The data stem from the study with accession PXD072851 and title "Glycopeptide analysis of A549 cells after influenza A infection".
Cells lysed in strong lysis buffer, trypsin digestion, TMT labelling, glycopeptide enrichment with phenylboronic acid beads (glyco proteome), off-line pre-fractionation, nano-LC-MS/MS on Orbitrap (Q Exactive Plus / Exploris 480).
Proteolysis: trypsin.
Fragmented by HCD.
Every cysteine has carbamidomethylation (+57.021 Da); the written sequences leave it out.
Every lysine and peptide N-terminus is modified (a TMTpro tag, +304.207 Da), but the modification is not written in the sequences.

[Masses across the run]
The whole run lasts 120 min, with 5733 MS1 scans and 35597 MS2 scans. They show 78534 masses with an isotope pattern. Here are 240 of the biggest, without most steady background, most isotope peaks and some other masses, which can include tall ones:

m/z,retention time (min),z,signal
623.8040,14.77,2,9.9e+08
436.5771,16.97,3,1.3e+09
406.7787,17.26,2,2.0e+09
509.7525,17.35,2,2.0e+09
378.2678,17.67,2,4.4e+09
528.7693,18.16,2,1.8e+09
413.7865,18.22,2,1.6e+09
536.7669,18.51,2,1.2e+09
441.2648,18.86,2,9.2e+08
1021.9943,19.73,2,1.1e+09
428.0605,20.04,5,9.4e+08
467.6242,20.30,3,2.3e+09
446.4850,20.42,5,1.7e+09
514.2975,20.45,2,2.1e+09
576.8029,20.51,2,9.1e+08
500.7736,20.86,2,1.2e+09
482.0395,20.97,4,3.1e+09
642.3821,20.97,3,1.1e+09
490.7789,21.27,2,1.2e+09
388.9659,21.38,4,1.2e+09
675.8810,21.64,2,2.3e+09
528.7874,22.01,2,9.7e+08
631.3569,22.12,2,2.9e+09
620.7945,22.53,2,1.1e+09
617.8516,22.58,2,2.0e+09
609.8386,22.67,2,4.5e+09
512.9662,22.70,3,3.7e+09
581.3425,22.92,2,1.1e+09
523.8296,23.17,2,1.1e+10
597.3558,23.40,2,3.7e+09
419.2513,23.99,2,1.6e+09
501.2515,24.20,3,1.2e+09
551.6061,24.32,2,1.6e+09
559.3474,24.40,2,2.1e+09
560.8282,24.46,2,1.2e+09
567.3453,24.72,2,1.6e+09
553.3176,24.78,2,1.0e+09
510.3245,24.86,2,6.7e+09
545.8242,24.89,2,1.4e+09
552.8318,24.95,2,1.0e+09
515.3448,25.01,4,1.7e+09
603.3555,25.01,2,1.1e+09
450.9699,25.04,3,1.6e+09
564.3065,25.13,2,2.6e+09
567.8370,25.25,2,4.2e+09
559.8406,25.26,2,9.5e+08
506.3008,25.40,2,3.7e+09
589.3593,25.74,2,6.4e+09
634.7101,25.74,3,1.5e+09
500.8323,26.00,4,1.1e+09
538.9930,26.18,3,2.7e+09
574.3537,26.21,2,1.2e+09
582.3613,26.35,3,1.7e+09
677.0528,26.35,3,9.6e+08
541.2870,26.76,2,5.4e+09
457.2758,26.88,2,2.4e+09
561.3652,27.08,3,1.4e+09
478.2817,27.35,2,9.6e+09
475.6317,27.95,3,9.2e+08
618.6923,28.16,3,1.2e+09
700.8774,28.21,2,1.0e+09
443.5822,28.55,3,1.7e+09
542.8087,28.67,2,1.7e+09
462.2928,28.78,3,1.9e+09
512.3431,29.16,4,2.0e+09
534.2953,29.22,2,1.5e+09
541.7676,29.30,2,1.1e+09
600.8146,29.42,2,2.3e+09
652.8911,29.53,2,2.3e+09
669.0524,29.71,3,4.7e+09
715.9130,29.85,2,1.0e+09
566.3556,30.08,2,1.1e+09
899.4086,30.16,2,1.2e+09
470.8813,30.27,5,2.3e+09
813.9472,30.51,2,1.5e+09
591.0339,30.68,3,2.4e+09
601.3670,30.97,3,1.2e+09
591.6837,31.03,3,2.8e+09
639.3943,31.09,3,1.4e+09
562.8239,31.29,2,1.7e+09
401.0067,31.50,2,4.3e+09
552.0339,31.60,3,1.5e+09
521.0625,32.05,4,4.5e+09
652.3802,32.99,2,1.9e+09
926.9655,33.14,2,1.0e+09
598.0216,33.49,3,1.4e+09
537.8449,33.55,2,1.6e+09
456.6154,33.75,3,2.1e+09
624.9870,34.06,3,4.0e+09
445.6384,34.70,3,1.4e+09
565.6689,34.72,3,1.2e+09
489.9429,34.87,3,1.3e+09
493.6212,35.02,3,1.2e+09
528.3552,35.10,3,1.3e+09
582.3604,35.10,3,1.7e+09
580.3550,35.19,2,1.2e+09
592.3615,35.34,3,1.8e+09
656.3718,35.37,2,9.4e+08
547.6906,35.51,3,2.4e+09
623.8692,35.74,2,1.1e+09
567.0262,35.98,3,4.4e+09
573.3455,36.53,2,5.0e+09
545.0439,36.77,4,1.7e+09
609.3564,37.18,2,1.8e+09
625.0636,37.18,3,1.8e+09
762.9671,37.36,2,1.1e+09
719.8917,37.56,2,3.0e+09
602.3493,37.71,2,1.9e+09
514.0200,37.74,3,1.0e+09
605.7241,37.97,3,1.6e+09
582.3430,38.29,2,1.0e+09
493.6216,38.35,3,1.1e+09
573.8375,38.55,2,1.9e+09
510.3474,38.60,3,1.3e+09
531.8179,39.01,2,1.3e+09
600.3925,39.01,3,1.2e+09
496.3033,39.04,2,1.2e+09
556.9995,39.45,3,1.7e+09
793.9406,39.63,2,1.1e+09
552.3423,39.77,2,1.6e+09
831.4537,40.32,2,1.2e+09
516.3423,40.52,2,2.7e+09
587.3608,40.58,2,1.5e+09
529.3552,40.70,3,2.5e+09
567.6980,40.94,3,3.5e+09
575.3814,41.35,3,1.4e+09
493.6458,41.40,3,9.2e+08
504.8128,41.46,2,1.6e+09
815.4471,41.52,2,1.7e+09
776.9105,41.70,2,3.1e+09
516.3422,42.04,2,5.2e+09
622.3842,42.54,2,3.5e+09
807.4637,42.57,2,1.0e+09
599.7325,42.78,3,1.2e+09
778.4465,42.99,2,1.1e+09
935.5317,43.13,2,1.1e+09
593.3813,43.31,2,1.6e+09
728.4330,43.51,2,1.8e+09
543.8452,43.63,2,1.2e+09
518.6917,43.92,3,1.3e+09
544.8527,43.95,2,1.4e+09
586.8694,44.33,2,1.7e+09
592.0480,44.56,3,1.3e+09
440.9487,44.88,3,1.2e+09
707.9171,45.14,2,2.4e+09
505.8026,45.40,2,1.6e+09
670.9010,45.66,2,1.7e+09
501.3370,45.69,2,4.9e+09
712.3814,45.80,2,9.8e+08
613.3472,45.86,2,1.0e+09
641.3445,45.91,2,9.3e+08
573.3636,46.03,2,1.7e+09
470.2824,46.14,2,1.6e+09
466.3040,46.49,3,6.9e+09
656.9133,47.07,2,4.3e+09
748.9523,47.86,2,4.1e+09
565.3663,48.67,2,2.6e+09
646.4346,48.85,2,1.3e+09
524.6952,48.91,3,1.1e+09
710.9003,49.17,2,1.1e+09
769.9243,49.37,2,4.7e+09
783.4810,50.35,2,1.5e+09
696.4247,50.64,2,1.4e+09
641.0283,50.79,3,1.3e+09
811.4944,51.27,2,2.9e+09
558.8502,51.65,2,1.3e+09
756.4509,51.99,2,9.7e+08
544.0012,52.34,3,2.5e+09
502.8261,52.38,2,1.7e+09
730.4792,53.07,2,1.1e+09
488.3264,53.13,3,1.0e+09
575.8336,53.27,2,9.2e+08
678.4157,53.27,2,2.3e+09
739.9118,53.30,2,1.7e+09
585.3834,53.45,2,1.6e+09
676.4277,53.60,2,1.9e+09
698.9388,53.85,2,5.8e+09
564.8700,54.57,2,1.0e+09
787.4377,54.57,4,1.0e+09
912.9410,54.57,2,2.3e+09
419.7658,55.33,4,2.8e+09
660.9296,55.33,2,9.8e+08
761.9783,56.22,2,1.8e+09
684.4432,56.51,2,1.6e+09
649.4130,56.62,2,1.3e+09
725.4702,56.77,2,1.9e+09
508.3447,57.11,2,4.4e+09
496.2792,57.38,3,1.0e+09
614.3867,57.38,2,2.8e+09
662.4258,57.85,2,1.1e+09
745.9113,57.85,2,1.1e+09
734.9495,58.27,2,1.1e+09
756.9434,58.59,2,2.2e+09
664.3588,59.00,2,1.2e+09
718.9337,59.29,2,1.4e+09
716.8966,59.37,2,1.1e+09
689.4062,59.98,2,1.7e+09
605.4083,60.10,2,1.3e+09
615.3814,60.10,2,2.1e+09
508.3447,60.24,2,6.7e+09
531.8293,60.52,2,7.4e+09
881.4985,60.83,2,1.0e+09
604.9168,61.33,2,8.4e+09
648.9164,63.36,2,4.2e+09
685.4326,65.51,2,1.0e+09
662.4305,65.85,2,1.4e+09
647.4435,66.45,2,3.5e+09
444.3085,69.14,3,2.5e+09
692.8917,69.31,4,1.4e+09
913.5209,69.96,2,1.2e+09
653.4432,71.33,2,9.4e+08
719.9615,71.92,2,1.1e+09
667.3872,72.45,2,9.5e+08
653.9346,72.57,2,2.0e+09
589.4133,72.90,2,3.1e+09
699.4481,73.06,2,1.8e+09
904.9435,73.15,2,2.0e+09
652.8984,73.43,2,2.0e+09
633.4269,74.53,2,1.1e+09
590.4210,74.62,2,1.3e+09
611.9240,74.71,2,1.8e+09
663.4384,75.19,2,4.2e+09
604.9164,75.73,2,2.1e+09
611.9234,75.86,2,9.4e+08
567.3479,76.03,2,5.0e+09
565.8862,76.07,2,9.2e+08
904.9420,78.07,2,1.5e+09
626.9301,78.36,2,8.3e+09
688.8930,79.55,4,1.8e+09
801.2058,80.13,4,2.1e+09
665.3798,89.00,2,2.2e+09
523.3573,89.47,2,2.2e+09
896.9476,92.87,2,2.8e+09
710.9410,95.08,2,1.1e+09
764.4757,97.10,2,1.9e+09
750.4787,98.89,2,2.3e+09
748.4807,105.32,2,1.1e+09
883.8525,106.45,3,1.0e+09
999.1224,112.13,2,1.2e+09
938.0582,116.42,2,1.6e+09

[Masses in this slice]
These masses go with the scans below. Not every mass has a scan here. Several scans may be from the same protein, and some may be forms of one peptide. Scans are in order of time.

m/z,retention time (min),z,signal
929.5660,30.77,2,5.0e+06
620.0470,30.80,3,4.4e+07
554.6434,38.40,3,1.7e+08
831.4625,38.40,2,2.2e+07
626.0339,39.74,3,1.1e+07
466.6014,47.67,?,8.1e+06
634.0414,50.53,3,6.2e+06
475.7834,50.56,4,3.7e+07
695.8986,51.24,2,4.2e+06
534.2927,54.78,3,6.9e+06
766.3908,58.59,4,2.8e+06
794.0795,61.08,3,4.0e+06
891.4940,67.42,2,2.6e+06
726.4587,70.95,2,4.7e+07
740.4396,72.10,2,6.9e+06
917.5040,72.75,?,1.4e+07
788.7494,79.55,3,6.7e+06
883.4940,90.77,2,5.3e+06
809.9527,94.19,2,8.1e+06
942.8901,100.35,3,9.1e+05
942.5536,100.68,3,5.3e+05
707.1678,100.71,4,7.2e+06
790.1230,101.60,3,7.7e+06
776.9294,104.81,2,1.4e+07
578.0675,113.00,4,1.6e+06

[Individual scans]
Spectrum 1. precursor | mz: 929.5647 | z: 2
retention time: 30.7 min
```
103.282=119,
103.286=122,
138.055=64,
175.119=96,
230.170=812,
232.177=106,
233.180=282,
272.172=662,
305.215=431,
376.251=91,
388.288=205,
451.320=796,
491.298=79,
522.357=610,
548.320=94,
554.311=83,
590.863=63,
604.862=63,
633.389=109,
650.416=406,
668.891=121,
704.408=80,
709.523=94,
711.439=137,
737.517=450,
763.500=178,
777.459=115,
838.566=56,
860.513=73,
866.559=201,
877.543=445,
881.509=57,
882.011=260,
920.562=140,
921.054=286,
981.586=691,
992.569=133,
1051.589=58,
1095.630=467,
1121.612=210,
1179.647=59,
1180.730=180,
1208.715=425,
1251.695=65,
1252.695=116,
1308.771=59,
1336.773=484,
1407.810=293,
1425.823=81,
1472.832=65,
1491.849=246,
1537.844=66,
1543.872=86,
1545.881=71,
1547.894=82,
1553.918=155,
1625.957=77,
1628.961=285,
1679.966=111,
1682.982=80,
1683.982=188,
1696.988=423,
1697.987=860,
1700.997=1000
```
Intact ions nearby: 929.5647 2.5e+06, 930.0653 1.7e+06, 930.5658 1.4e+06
Plausible peptides:
#1 KEDNIQAK | 99%
Protein: La-related protein 7 (LARP7, Q4G0J3)
Interpreted peaks: 305.215 -> tag ion, 451.320 -> y1, 522.357 -> y2, 548.320 -> b4++, 604.862 -> b5++, 633.389 -> y3-NH3, 650.416 -> y3, 668.891 -> b6++, 704.408 -> b7++, 709.523 -> a1, 737.517 -> b1, 763.500 -> y4, 838.566 -> a2, 860.513 -> y5-NH3, 866.559 -> b2, 877.543 -> y5, 920.562 -> parent-H2O++, 921.054 -> parent-NH3++, 981.586 -> b3, 992.569 -> y6, 1095.630 -> b4, 1121.612 -> y7, 1208.715 -> b5, 1308.771 -> a6, 1336.773 -> b6, 1407.810 -> b7

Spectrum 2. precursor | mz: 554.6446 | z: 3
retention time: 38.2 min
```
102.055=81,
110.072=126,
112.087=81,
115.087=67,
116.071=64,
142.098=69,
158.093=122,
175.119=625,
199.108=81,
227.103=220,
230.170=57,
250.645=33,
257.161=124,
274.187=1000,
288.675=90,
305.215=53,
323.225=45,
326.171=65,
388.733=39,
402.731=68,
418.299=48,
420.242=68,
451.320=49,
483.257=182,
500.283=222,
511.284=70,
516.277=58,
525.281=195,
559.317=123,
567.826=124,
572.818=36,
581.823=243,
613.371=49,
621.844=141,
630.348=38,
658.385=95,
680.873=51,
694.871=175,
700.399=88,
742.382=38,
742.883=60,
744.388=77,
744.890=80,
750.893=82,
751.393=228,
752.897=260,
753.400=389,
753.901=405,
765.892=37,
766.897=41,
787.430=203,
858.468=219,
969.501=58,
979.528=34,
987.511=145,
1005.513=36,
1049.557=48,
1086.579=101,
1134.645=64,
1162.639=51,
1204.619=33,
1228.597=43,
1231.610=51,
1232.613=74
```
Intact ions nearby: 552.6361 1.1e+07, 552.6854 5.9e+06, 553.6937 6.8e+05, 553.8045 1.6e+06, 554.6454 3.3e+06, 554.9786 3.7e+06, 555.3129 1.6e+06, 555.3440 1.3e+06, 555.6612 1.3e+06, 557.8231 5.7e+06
Plausible peptides:
#1 DRVEASSLPEVR | 99%
Protein: La-related protein 7 (LARP7, Q4G0J3)
Interpreted peaks: 102.055 -> Imm-E, 112.087 -> Imm-R-NH3, 158.093 -> y1-NH3, 175.119 -> y1, 199.108 -> int(PE-CO), 227.103 -> int(PE), 250.645 -> y4++, 257.161 -> y2-NH3, 274.187 -> y2, 288.675 -> b2++, 305.215 -> tag ion, 326.171 -> int(PEV), 402.731 -> b4++, 420.242 -> b1, 483.257 -> y4-NH3, 500.283 -> y4, 516.277 -> b7-H2O++, 525.281 -> b7++, 559.317 -> b2-NH3, 572.818 -> b8-H2O++, 581.823 -> b8++, 613.371 -> y5, 621.844 -> y11++, 630.348 -> b9++, 658.385 -> b3-NH3, 694.871 -> b10++, 700.399 -> y6, 787.430 -> y7, 858.468 -> y8, 969.501 -> y9-H2O, 987.511 -> y9, 1049.557 -> b7, 1086.579 -> y10, 1134.645 -> a8, 1162.639 -> b8

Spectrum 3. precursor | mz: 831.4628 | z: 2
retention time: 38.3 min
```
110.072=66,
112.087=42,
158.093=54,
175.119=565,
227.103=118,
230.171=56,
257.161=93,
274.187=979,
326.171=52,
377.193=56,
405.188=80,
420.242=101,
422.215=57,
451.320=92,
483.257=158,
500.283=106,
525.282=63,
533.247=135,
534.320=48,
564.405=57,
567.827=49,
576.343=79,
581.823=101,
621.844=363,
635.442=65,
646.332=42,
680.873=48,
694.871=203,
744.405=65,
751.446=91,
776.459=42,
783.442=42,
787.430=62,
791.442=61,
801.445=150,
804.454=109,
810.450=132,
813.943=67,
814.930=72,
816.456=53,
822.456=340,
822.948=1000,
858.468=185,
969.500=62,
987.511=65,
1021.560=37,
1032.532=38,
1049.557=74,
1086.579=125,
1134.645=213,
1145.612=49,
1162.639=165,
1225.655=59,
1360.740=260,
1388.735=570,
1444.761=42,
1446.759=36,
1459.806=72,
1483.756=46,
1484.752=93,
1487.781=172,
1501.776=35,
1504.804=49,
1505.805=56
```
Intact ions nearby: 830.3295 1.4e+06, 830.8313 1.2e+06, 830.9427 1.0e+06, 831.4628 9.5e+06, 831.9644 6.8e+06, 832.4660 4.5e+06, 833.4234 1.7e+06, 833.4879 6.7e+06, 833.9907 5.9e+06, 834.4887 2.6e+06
The same neutral mass as scan 2, in a different charge state and at about the same time. Shared peaks include scan 2's y1, y2, y4, y7, y8, y9, y10 and y11++.
Plausible peptides:
#1 DRVEASSLPEVR | 99%
Protein: La-related protein 7 (LARP7, Q4G0J3)
Interpreted peaks: 112.087 -> Imm-R-NH3, 158.093 -> y1-NH3, 175.119 -> y1, 227.103 -> int(PE), 257.161 -> y2-NH3, 274.187 -> y2, 326.171 -> int(PEV), 420.242 -> b1, 483.257 -> y4-NH3, 500.283 -> y4, 525.282 -> b7++, 576.343 -> b2, 581.823 -> b8++, 621.844 -> y11++, 694.871 -> b10++, 744.405 -> b11++, 776.459 -> a4, 787.430 -> y7, 804.454 -> b4, 822.456 -> parent-H2O++, 822.948 -> parent-NH3++, 858.468 -> y8, 969.500 -> y9-H2O, 987.511 -> y9, 1021.560 -> a7, 1032.532 -> b7-NH3, 1049.557 -> b7, 1086.579 -> y10, 1134.645 -> a8, 1145.612 -> b8-NH3, 1162.639 -> b8, 1225.655 -> y11-NH3, 1360.740 -> a10, 1388.735 -> b10

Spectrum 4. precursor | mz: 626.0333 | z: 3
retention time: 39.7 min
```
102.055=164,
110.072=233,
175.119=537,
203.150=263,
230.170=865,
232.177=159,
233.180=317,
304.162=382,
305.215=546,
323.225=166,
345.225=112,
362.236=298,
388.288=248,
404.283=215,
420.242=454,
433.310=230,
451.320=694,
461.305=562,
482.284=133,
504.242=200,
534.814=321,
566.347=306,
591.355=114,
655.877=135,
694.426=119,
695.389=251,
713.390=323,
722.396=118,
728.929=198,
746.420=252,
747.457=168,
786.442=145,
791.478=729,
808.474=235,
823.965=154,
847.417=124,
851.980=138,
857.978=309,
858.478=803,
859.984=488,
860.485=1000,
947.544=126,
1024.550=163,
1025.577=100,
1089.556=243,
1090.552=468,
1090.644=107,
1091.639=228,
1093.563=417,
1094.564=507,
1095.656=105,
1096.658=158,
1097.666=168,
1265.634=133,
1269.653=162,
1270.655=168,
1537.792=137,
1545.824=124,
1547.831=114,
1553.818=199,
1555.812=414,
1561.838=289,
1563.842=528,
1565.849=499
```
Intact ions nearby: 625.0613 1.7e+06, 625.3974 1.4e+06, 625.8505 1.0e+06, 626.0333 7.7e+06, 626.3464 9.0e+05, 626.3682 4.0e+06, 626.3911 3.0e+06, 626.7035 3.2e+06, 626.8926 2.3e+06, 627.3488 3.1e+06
Plausible peptides:
#1 DKSELEDK | 99%
Protein: Calcium-independent phospholipase A2-gamma (PNPLA8, Q9NP80)
Interpreted peaks: 102.055 -> Imm-E, 305.215 -> tag ion, 420.242 -> b1, 433.310 -> y1-H2O, 451.320 -> y1, 534.814 -> b4++, 566.347 -> y2, 591.355 -> b5++, 655.877 -> b6++, 695.389 -> y3, 713.390 -> b7++, 728.929 -> y7++, 808.474 -> y4, 1024.550 -> y6

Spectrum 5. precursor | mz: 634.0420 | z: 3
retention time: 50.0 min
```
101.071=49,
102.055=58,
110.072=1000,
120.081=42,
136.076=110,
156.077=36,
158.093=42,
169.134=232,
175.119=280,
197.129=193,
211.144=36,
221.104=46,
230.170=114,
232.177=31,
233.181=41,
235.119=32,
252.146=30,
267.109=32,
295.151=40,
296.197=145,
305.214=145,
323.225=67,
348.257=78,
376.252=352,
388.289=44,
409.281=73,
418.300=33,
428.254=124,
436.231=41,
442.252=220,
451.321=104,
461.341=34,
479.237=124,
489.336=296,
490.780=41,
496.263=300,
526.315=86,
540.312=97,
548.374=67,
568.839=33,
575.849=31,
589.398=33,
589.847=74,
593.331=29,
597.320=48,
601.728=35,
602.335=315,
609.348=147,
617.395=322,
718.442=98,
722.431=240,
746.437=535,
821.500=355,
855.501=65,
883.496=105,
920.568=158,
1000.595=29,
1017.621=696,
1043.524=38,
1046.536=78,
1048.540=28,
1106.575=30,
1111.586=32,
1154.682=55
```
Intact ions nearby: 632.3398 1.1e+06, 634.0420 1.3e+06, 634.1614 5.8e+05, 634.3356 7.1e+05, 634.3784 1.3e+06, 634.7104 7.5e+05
Plausible peptides:
#1 AIQEHPVVLLPSHR | 99%
Protein: Dihydroxyacetone phosphate acyltransferase (GNPAT, O15228)
Interpreted peaks: 101.071 -> Imm-Q, 102.055 -> Imm-E, 110.072 -> Imm-H, 158.093 -> y1-NH3, 169.134 -> int(PV-CO), 175.119 -> y1, 197.129 -> int(PV), 211.144 -> int(LP), 235.119 -> int(HP), 267.109 -> int(EH), 295.151 -> y2-NH3, 296.197 -> int(PVV), 305.214 -> tag ion, 348.257 -> a1, 376.252 -> b1, 409.281 -> int(PVVL), 442.252 -> b5++, 461.341 -> a2, 479.237 -> y4-NH3, 489.336 -> b2, 490.780 -> b6++, 496.263 -> y4, 540.312 -> b7++, 568.839 -> y10-H2O++, 589.398 -> a3, 589.847 -> b8++, 609.348 -> y5, 617.395 -> b3, 718.442 -> a4, 722.431 -> y6, 746.437 -> b4, 821.500 -> y7, 855.501 -> a5, 883.496 -> b5, 920.568 -> y8, 1000.595 -> y9-NH3, 1017.621 -> y9, 1154.682 -> y10

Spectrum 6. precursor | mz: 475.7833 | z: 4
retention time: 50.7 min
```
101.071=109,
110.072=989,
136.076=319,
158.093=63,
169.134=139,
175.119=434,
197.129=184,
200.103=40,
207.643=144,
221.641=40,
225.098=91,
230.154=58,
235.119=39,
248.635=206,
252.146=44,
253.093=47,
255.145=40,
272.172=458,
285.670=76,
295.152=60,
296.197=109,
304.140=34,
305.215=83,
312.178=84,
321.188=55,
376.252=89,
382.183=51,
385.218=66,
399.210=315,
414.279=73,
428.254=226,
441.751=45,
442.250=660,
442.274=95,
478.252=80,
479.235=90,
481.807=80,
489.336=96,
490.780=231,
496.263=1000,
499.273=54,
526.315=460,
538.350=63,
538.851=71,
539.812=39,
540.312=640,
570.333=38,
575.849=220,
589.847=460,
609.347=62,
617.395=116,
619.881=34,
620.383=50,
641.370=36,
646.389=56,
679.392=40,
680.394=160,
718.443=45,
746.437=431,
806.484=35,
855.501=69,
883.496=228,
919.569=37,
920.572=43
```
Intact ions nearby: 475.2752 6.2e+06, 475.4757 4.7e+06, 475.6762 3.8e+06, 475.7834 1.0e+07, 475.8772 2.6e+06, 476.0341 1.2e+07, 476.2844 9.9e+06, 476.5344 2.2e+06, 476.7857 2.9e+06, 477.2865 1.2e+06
Same neutral mass as scan 5, in a different charge state. The peaks in common include that scan's b5++, b6++, b7++, b8++, y1, y4, y5 and y8.
Plausible peptides:
#1 AIQEHPVVLLPSHR | 99%
Protein: Dihydroxyacetone phosphate acyltransferase (GNPAT, O15228)
Interpreted peaks: 101.071 -> Imm-Q, 110.072 -> Imm-H, 158.093 -> y1-NH3, 169.134 -> int(PV-CO), 175.119 -> y1, 197.129 -> int(PV), 225.098 -> int(SH), 235.119 -> int(HP), 248.635 -> y4++, 295.152 -> y2-NH3, 296.197 -> int(PVV), 305.215 -> tag ion, 312.178 -> y2, 376.252 -> b1, 382.183 -> y3-NH3, 399.210 -> y3, 442.250 -> b5++, 478.252 -> y4-H2O, 479.235 -> y4-NH3, 489.336 -> b2, 490.780 -> b6++, 496.263 -> y4, 540.312 -> b7++, 589.847 -> b8++, 609.347 -> y5, 617.395 -> b3, 646.389 -> b9++, 718.443 -> a4, 746.437 -> b4, 855.501 -> a5, 883.496 -> b5, 920.572 -> y8

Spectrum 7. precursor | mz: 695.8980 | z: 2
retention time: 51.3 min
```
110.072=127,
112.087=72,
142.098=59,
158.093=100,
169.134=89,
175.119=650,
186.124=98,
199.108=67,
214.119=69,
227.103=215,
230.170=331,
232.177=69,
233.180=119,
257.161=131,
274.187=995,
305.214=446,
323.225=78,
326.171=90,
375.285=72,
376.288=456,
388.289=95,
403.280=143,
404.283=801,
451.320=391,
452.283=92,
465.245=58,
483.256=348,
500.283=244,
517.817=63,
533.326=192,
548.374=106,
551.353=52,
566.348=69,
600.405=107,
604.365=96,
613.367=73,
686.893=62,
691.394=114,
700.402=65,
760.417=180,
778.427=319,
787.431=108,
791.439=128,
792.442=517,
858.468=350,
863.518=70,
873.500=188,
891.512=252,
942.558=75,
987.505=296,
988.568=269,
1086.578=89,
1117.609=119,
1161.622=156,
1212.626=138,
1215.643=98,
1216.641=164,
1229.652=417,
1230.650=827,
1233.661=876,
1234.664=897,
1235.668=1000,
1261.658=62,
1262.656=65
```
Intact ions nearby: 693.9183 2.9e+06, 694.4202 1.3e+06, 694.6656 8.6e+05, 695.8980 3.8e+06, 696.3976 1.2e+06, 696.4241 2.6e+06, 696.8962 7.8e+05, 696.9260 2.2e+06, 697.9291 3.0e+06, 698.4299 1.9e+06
Compared with scan 3, the neutral mass is about 271.13 Da lighter. Shared peaks include that scan's y1, y2, y4, y7, y8 and y9. Shifted by that mass: that scan's b4 to 533.326 (b2 here), b7 to 778.427 (b5 here), b8 to 891.512 (b6 here), b10 to 1117.609 (b8 here).
Plausible peptides:
#1 VEASSLPEVR | 99%
Protein: La-related protein 7 (LARP7, Q4G0J3)
Interpreted peaks: 112.087 -> Imm-R-NH3, 158.093 -> y1-NH3, 175.119 -> y1, 199.108 -> int(PE-CO), 227.103 -> int(PE), 257.161 -> y2-NH3, 274.187 -> y2, 305.214 -> tag ion, 326.171 -> int(PEV), 376.288 -> a1, 404.283 -> b1, 483.256 -> y4-NH3, 500.283 -> y4, 533.326 -> b2, 604.365 -> b3, 613.367 -> y5, 686.893 -> parent-H2O++, 691.394 -> b4, 700.402 -> y6, 760.417 -> b5-H2O, 778.427 -> b5, 787.431 -> y7, 858.468 -> y8, 863.518 -> a6, 873.500 -> b6-H2O, 891.512 -> b6, 987.505 -> y9, 988.568 -> b7, 1117.609 -> b8

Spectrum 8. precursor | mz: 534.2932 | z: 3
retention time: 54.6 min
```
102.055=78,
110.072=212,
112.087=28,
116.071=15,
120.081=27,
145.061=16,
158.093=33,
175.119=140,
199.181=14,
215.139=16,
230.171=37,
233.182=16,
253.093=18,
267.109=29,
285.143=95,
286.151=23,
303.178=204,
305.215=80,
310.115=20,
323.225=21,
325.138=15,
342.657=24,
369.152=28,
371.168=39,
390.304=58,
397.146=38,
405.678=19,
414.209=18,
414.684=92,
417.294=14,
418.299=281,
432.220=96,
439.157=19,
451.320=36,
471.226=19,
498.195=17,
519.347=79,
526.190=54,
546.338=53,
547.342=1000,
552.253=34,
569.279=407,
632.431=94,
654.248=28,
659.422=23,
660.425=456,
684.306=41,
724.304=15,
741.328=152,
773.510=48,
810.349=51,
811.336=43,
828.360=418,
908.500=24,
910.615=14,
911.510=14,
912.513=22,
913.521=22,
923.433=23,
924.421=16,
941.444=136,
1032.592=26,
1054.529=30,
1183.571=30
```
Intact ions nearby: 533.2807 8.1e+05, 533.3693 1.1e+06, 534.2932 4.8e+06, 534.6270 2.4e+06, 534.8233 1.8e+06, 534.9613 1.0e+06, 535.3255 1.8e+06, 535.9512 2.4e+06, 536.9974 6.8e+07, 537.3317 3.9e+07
Plausible peptides:
#1 LEILSGDHEQR | 99%
Protein: La-related protein 7 (LARP7, Q4G0J3)
Interpreted peaks: 102.055 -> Imm-E, 110.072 -> Imm-H, 112.087 -> Imm-R-NH3, 145.061 -> int(SG), 158.093 -> y1-NH3, 175.119 -> y1, 253.093 -> int(DH), 267.109 -> int(HE), 285.143 -> y4++, 286.151 -> y2-NH3, 303.178 -> y2, 305.215 -> tag ion, 310.115 -> int(GDH), 342.657 -> y5++, 371.168 -> y6++, 390.304 -> a1, 397.146 -> int(SGDH), 405.678 -> y7-H2O++, 414.209 -> y3-H2O, 414.684 -> y7++, 418.299 -> b1, 432.220 -> y3, 439.157 -> int(GDHE), 471.226 -> y8++, 519.347 -> a2, 547.342 -> b2, 552.253 -> y4-NH3, 569.279 -> y4, 632.431 -> a3, 660.425 -> b3, 684.306 -> y5, 724.304 -> y6-NH3, 741.328 -> y6, 773.510 -> b4, 810.349 -> y7-H2O, 811.336 -> y7-NH3, 828.360 -> y7, 923.433 -> y8-H2O, 924.421 -> y8-NH3, 941.444 -> y8, 1032.592 -> b7, 1054.529 -> y9, 1183.571 -> y10

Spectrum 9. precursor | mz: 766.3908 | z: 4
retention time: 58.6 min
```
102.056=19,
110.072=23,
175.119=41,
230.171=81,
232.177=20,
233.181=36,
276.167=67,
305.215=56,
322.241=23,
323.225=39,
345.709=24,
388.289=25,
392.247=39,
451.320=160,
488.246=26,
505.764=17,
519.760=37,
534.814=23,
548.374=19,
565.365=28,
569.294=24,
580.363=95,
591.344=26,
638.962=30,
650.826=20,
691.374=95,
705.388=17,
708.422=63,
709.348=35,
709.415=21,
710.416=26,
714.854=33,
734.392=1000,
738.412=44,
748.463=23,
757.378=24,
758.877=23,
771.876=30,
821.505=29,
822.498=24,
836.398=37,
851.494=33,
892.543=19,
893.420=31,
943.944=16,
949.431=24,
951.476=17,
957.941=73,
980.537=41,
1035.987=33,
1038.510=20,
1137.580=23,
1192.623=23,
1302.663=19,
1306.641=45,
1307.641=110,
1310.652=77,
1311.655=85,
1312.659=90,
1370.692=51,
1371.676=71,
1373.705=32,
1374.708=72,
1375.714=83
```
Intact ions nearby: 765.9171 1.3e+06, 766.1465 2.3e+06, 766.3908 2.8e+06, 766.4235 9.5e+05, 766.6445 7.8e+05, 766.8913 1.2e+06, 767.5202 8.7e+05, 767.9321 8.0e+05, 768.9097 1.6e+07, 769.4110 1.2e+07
Plausible peptides:
#1 HIDCAHVYQNENEVGVAIQEK with an M+1 precursor | 85%
#2 something unlisted | 15%
Protein: Aldo-keto reductase family 1 member B1 (AKR1B1, P15121)
Interpreted peaks: 102.056 -> Imm-E, 110.072 -> Imm-H, 305.215 -> tag ion, 345.709 -> y3-H2O++, 451.320 -> y1, 519.760 -> b6++, 569.294 -> b7++, 580.363 -> y2, 638.962 -> b13+++, 650.826 -> b8++, 708.422 -> y3, 714.854 -> b9++, 771.876 -> b10++, 821.505 -> y4, 836.398 -> b11++, 892.543 -> y5, 893.420 -> b12++, 949.431 -> b13-NH3++, 957.941 -> b13++, 1035.987 -> b15++, 1038.510 -> b6, 1137.580 -> b7, 1310.652 -> y20++

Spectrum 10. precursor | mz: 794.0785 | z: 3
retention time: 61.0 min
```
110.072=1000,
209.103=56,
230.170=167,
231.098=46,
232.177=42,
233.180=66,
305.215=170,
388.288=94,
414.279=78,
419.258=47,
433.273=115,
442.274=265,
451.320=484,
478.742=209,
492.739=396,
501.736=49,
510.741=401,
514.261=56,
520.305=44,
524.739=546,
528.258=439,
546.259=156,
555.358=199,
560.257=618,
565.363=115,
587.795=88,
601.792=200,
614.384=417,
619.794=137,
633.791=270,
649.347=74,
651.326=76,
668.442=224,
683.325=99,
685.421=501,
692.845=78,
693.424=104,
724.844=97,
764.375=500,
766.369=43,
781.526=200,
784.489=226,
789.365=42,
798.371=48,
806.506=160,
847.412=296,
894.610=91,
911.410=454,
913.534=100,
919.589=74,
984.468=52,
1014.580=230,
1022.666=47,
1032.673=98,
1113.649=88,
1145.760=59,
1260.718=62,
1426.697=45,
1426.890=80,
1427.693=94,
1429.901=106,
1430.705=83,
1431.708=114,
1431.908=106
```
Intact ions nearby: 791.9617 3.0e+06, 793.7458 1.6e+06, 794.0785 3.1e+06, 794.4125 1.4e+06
Plausible peptides:
#1 QSEDM(+15.99)HAFVTEVAYK with an M+1 precursor | 99%
Protein: Dihydroxyacetone phosphate acyltransferase (GNPAT, O15228)
Interpreted peaks: 110.072 -> Imm-H, 209.103 -> int(HA), 231.098 -> int(TE), 305.215 -> tag ion, 433.273 -> b1, 451.320 -> y1, 520.305 -> b2, 524.739 -> b6++, 560.257 -> b7++, 614.384 -> y2, 633.791 -> b8++, 649.347 -> b3, 683.325 -> b9++, 685.421 -> y3, 724.844 -> b10-H2O++, 764.375 -> b4, 784.489 -> y4, 789.365 -> b11-H2O++, 798.371 -> b11++, 847.412 -> b5-CH4SO, 911.410 -> b5, 913.534 -> y5, 984.468 -> b6-CH4SO, 1014.580 -> y6, 1113.649 -> y7, 1260.718 -> y8

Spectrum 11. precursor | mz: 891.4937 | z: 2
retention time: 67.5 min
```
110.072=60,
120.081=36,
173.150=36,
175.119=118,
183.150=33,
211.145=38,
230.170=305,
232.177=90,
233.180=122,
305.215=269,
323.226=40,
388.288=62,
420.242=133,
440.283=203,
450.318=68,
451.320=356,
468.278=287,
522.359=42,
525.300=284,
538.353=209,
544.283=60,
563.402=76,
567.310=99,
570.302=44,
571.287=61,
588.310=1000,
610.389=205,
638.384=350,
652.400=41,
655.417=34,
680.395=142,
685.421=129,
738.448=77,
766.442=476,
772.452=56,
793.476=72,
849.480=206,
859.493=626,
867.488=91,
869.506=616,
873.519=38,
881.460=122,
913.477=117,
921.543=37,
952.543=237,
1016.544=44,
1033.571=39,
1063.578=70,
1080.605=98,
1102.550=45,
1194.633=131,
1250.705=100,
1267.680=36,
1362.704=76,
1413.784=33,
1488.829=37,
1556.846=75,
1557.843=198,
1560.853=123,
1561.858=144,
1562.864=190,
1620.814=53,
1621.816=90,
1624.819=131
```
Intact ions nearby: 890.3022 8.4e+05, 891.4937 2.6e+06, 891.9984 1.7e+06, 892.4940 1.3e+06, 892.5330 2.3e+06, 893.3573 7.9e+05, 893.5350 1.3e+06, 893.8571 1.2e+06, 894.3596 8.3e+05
Plausible peptides:
#1 YGIQM(+15.99)PSFSK | 99%
Protein: Ras GTPase-activating-like protein IQGAP2 (IQGAP2, Q13576)
Interpreted peaks: 120.081 -> Imm-F, 305.215 -> tag ion, 440.283 -> a1, 451.320 -> y1, 468.278 -> b1, 525.300 -> b2, 538.353 -> y2, 610.389 -> a3, 638.384 -> b3, 685.421 -> y3, 738.448 -> a4, 766.442 -> b4, 772.452 -> y4, 849.480 -> b5-CH4SO, 859.493 -> parent-CH4SO++, 869.506 -> y5, 913.477 -> b5, 952.543 -> y6-CH4SO, 1016.544 -> y6, 1033.571 -> b7-CH4SO, 1080.605 -> y7-CH4SO, 1250.705 -> y9-CH4SO

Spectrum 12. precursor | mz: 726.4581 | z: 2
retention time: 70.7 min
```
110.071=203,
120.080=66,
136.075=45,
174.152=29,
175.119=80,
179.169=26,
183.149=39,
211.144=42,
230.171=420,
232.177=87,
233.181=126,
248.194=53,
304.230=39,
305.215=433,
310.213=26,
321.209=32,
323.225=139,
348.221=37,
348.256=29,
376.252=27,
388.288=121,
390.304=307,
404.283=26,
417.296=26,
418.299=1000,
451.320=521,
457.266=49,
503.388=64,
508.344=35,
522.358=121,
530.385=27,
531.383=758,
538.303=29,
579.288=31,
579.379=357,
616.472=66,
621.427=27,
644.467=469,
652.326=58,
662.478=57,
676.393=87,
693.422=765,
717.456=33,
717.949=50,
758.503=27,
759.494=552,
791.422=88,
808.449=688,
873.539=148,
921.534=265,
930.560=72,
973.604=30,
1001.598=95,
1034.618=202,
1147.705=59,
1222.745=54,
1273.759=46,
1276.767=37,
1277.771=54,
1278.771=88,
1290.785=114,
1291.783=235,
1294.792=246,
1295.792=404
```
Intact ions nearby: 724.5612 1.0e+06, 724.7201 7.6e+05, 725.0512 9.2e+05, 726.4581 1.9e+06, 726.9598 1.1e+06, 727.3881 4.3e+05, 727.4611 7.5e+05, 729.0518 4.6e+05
Plausible peptides:
#1 LLLN(+0.98)NGAK | 99%
Protein: Aldo-keto reductase family 1 member B1 (AKR1B1, P15121)
Interpreted peaks: 305.215 -> tag ion, 390.304 -> a1, 418.299 -> b1, 451.320 -> y1, 503.388 -> a2, 522.358 -> y2, 531.383 -> b2, 579.379 -> y3, 616.472 -> a3, 644.467 -> b3, 676.393 -> y4-NH3, 693.422 -> y4, 717.456 -> parent-H2O++, 717.949 -> parent-NH3++, 759.494 -> b4, 791.422 -> y5-NH3, 808.449 -> y5, 873.539 -> b5, 921.534 -> y6, 930.560 -> b6, 973.604 -> a7, 1001.598 -> b7, 1034.618 -> y7

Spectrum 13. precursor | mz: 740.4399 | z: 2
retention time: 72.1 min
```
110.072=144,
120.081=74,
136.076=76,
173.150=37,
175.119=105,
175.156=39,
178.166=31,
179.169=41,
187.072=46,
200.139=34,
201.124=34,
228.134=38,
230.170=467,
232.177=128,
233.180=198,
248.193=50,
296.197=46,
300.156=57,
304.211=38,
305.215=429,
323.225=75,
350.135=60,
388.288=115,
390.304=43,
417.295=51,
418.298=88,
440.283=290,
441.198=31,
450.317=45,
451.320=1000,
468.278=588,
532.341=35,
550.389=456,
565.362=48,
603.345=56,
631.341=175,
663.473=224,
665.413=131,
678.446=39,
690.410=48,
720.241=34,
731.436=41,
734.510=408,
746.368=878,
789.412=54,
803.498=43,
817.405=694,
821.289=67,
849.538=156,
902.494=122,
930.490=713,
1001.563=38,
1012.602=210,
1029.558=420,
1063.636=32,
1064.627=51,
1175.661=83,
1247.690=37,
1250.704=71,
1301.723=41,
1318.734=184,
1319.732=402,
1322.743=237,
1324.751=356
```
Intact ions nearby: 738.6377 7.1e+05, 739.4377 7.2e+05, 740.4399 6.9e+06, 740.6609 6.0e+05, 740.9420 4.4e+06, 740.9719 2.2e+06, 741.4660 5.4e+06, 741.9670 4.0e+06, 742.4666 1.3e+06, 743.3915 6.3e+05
Plausible peptides:
#1 YYDALVK | 99%
Protein: Ras GTPase-activating-like protein IQGAP2 (IQGAP2, Q13576)
Interpreted peaks: 136.076 -> Imm-Y, 187.072 -> int(DA), 300.156 -> int(DAL), 305.215 -> tag ion, 350.135 -> int(YDA), 440.283 -> a1, 451.320 -> y1, 468.278 -> b1, 550.389 -> y2, 603.345 -> a2, 631.341 -> b2, 663.473 -> y3, 731.436 -> parent-H2O++, 734.510 -> y4, 746.368 -> b3, 789.412 -> a4, 817.405 -> b4, 849.538 -> y5, 902.494 -> a5, 930.490 -> b5, 1001.563 -> a6, 1012.602 -> y6, 1029.558 -> b6

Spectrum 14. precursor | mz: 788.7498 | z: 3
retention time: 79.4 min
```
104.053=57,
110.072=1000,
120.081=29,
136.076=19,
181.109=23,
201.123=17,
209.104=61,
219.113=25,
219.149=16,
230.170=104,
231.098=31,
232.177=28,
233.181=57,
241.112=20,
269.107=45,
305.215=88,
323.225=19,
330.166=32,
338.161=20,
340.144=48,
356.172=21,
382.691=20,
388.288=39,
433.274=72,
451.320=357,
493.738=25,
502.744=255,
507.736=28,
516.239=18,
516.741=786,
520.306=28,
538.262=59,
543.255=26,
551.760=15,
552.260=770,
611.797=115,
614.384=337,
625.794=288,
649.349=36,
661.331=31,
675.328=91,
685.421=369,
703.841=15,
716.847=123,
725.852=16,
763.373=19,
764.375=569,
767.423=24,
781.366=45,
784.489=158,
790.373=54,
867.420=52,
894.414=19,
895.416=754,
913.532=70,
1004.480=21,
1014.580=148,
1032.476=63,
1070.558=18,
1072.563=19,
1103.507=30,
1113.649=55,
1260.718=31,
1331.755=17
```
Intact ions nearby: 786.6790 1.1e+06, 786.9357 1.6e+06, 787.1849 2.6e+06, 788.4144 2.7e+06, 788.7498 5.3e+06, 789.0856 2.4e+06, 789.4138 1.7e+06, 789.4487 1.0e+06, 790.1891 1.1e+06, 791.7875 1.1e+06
Plausible peptides:
#1 QSEDMHAFVTEVAYK with an M+1 precursor | 99%
Protein: Dihydroxyacetone phosphate acyltransferase (GNPAT, O15228)
Interpreted peaks: 104.053 -> Imm-M, 110.072 -> Imm-H, 120.081 -> Imm-F, 136.076 -> Imm-Y, 181.109 -> int(HA-CO), 201.123 -> int(VT), 209.104 -> int(HA), 219.113 -> int(AF), 231.098 -> int(TE), 241.112 -> int(MH-CO), 269.107 -> int(MH), 305.215 -> tag ion, 330.166 -> int(VTE), 340.144 -> int(MHA), 356.172 -> int(HAF), 433.274 -> b1, 451.320 -> y1, 507.736 -> b6-H2O++, 516.741 -> b6++, 520.306 -> b2, 543.255 -> b7-H2O++, 552.260 -> b7++, 614.384 -> y2, 625.794 -> b8++, 649.349 -> b3, 675.328 -> b9++, 685.421 -> y3, 716.847 -> b10-H2O++, 725.852 -> b10++, 764.375 -> b4, 781.366 -> b11-H2O++, 784.489 -> y4, 790.373 -> b11++, 867.420 -> a5, 895.416 -> b5, 913.532 -> y5, 1004.480 -> a6, 1014.580 -> y6, 1032.476 -> b6, 1103.507 -> b7, 1113.649 -> y7, 1260.718 -> y8, 1331.755 -> y9

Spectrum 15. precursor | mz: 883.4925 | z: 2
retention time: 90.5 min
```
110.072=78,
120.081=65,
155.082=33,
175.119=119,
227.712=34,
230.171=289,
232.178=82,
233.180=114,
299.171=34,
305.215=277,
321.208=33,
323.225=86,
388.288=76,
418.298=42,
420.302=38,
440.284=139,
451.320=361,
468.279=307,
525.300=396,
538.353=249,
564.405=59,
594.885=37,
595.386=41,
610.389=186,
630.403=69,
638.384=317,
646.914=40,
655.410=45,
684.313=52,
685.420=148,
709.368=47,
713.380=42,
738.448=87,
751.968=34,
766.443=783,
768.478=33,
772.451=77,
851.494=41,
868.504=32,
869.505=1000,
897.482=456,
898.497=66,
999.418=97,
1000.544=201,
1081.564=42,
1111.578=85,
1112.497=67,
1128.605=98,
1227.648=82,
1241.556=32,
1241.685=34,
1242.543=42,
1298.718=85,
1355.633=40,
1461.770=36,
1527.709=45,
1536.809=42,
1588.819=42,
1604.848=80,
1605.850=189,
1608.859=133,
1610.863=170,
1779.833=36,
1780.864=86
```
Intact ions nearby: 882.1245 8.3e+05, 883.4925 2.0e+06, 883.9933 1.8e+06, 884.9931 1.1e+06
Against scan 11, this peptide measures about 16.00 Da lighter. Shared peaks include scan 11's b2, b3, b4, y1, y2, y3, y4 and y5. Moved by the same mass: that scan's b5 to 897.482, y6 to 1000.544.
Plausible peptides:
#1 YGIQMPSFSK | 99%
Protein: Ras GTPase-activating-like protein IQGAP2 (IQGAP2, Q13576)
Interpreted peaks: 120.081 -> Imm-F, 299.171 -> int(GIQ), 305.215 -> tag ion, 440.284 -> a1, 451.320 -> y1, 468.279 -> b1, 525.300 -> b2, 538.353 -> y2, 610.389 -> a3, 638.384 -> b3, 685.420 -> y3, 738.448 -> a4, 766.443 -> b4, 772.451 -> y4, 851.494 -> y5-H2O, 869.505 -> y5, 897.482 -> b5, 1000.544 -> y6, 1081.564 -> b7, 1111.578 -> y7-NH3, 1128.605 -> y7, 1241.685 -> y8, 1298.718 -> y9

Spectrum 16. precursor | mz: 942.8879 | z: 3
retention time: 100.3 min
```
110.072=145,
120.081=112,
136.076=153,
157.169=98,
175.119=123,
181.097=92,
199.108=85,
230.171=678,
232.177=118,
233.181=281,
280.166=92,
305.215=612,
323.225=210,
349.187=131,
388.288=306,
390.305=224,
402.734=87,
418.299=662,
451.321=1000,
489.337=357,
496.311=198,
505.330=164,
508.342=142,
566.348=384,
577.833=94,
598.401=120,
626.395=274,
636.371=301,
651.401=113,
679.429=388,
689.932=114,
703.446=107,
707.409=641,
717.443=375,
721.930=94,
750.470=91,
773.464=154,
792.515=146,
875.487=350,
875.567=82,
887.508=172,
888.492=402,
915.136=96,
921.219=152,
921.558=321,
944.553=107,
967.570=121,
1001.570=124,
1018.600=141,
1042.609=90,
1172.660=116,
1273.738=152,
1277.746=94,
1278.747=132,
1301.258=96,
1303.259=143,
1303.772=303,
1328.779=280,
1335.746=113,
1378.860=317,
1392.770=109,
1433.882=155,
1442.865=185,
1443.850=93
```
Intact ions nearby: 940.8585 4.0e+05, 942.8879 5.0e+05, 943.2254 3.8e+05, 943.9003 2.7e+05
Plausible peptides:
#1 IAHFDLKPENIM(+15.99)LLDK with an M+1 precursor | 99%
Protein: Death-associated protein kinase 2 (DAPK2, Q9UIK4) (or a close relative)
Interpreted peaks: 110.072 -> Imm-H, 120.081 -> Imm-F, 305.215 -> tag ion, 390.305 -> a1, 418.299 -> b1, 451.321 -> y1, 489.337 -> b2, 566.348 -> y2, 598.401 -> a3, 626.395 -> b3, 679.429 -> y3, 717.443 -> b7++, 773.464 -> b4, 792.515 -> y4, 887.508 -> b10++, 888.492 -> b5, 921.219 -> parent-CH4SO+++, 921.558 -> parent-CH4SO+++ iso1, 1001.570 -> b6, 1328.779 -> y9-CH4SO, 1392.770 -> y9, 1433.882 -> b7

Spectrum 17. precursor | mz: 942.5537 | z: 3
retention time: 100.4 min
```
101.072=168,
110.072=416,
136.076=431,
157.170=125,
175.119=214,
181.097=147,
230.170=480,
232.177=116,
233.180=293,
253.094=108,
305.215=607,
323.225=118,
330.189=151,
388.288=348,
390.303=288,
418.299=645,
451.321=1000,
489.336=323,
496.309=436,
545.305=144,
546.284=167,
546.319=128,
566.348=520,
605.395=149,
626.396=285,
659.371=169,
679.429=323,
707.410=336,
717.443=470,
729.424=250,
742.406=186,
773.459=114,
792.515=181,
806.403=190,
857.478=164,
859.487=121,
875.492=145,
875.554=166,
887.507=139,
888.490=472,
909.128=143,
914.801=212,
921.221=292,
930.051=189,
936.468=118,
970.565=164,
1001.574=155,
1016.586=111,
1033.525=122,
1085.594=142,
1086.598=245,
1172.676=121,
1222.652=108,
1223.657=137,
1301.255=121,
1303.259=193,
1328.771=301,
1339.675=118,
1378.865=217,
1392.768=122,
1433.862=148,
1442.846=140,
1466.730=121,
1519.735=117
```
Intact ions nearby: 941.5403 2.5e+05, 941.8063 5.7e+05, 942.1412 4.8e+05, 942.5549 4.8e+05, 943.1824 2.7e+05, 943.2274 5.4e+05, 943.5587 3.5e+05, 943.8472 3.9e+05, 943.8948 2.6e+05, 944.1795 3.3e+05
Plausible peptides:
#1 IAHFDLKPENIM(+15.99)LLDK | 99%
Protein: Death-associated protein kinase 2 (DAPK2, Q9UIK4) (or a close relative)
Interpreted peaks: 110.072 -> Imm-H, 305.215 -> tag ion, 390.303 -> a1, 418.299 -> b1, 451.321 -> y1, 489.336 -> b2, 566.348 -> y2, 626.396 -> b3, 679.429 -> y3, 717.443 -> b7++, 773.459 -> b4, 792.515 -> y4, 875.554 -> y5-CH4SO, 887.507 -> b10++, 888.490 -> b5, 921.221 -> parent-CH4SO+++, 1001.574 -> b6, 1328.771 -> y9-CH4SO, 1392.768 -> y9, 1433.862 -> b7

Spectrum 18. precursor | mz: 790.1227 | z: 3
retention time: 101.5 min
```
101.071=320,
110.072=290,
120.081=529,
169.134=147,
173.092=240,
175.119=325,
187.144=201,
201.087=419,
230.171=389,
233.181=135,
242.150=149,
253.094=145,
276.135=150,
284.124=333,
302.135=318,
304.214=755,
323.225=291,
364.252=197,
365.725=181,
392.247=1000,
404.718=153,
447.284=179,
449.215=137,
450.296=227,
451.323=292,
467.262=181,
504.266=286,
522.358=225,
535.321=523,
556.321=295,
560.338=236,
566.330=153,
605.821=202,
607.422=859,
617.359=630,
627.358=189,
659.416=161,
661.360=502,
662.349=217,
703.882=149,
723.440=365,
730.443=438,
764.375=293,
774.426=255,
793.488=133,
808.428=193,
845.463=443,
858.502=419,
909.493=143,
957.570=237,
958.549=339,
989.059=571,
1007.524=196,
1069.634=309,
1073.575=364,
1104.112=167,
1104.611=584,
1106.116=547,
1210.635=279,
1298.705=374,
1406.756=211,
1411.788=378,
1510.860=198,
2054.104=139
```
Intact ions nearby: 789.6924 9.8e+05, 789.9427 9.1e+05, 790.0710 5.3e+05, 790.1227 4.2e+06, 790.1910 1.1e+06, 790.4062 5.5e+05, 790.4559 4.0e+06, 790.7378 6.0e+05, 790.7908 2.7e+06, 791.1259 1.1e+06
Plausible peptides:
#1 SPAIGLNNLDKAYVER | 85%
#2 something unlisted | 15%
Protein: Ras GTPase-activating-like protein IQGAP2 (IQGAP2, Q13576)
Interpreted peaks: 175.119 -> y1, 242.150 -> int(AIG), 364.252 -> a1, 392.247 -> b1, 535.321 -> y6++, 560.338 -> b3, 566.330 -> int(PAIGLN), 627.358 -> y14+++, 730.443 -> b5, 957.570 -> b7, 989.059 -> y15++, 1069.634 -> y6, 1411.788 -> y9

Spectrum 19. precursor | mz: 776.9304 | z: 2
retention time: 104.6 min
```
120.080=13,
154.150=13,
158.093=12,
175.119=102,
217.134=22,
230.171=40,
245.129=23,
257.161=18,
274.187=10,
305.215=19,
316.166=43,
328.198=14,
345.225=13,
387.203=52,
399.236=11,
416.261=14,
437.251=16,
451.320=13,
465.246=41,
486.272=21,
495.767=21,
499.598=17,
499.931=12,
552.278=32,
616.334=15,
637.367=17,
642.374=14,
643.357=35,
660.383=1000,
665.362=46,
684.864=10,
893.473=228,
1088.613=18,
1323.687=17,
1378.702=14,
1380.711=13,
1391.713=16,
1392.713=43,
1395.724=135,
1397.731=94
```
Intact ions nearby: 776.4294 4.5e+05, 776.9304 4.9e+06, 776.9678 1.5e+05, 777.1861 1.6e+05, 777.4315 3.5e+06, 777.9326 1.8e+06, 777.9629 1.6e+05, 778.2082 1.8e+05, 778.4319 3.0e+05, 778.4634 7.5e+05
Plausible peptides:
#1 CSLLDPFAAVR | 99%
Protein: Dynein axonemal assembly factor 5 (DNAAF5, Q86Y56)
Interpreted peaks: 120.080 -> Imm-F, 158.093 -> y1-NH3, 175.119 -> y1, 217.134 -> int(PF-CO), 245.129 -> int(PF), 257.161 -> y2-NH3, 274.187 -> y2, 305.215 -> tag ion, 316.166 -> int(PFA), 328.198 -> y3-NH3, 345.225 -> y3, 387.203 -> int(PFAA), 399.236 -> y4-NH3, 416.261 -> y4, 437.251 -> a1, 465.246 -> b1, 486.272 -> int(PFAAV), 552.278 -> b2, 637.367 -> a3, 643.357 -> y6-NH3, 660.383 -> y6, 665.362 -> b3, 893.473 -> b5, 1088.613 -> y10

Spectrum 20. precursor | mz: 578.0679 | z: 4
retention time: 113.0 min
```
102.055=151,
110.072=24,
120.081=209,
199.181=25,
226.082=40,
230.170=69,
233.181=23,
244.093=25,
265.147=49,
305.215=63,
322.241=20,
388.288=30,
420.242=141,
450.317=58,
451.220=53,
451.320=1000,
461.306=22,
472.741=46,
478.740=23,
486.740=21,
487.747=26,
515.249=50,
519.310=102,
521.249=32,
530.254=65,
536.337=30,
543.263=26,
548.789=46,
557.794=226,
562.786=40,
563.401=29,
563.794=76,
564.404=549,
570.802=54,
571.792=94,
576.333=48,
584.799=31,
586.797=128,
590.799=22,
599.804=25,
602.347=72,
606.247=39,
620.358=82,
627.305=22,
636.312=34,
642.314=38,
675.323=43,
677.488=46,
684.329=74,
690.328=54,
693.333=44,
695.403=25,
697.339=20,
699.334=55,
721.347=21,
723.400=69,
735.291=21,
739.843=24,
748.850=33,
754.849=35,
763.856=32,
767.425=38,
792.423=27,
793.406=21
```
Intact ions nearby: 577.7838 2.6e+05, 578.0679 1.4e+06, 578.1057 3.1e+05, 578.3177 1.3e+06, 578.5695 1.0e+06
Plausible peptides: unidentified

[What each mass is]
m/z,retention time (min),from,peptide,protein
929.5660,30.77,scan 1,KEDNIQAK,LARP7
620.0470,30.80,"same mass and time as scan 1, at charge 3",KEDNIQAK,LARP7
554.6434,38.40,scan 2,DRVEASSLPEVR,LARP7
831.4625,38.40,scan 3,DRVEASSLPEVR,LARP7
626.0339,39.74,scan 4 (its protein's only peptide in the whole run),DKSELEDK,PNPLA8 (rests on one peptide)
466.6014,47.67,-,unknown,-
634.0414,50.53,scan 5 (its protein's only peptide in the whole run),AIQEHPVVLLPSHR,GNPAT (rests on one peptide)
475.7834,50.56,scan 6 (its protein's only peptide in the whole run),AIQEHPVVLLPSHR,GNPAT (rests on one peptide)
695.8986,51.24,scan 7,VEASSLPEVR,LARP7
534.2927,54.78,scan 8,LEILSGDHEQR,LARP7
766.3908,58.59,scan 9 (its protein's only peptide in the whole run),HIDCAHVYQNENEVGVAIQEK with an M+1 precursor,AKR1B1 (rests on one peptide)
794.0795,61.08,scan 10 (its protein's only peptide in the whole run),QSEDM(+15.99)HAFVTEVAYK with an M+1 precursor,GNPAT (rests on one peptide)
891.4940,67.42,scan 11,YGIQM(+15.99)PSFSK,IQGAP2
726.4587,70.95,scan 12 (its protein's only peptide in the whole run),LLLN(+0.98)NGAK,AKR1B1 (rests on one peptide)
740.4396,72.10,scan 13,YYDALVK,IQGAP2
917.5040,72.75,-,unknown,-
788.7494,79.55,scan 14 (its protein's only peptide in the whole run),QSEDMHAFVTEVAYK with an M+1 precursor,GNPAT (rests on one peptide)
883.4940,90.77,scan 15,YGIQMPSFSK,IQGAP2
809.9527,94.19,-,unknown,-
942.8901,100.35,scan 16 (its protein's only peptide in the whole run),IAHFDLKPENIM(+15.99)LLDK with an M+1 precursor,DAPK2 (or a close relative) (rests on one peptide)
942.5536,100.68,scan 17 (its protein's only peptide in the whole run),IAHFDLKPENIM(+15.99)LLDK,DAPK2 (or a close relative) (rests on one peptide)
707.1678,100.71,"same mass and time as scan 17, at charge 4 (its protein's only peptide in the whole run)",IAHFDLKPENIM(+15.99)LLDK,DAPK2 (or a close relative) (rests on one peptide)
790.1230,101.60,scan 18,SPAIGLNNLDKAYVER,IQGAP2
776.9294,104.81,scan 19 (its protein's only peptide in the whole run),CSLLDPFAAVR,DNAAF5 (rests on one peptide)
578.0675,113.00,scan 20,unknown,-

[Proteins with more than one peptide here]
- Scans 1, 2, 3, 7 and 8: 4 peptides of La-related protein 7 (LARP7, Q4G0J3). These scans cover residues 230-237, 280-291 and 521-531 of its 582 residues.
- Scans 5, 6, 10 and 14: 2 peptides of Dihydroxyacetone phosphate acyltransferase (GNPAT, O15228). These scans cover residues 150-163 and 358-372 of its 680 residues.
- Scans 9 and 12: 2 peptides of Aldo-keto reductase family 1 member B1 (AKR1B1, P15121). These scans cover residues 5-12 and 42-62 of its 316 residues.
- Scans 11, 13, 15 and 18: 3 peptides of Ras GTPase-activating-like protein IQGAP2 (IQGAP2, Q13576). These scans cover residues 189-198, 396-411 and 579-585 of its 1575 residues.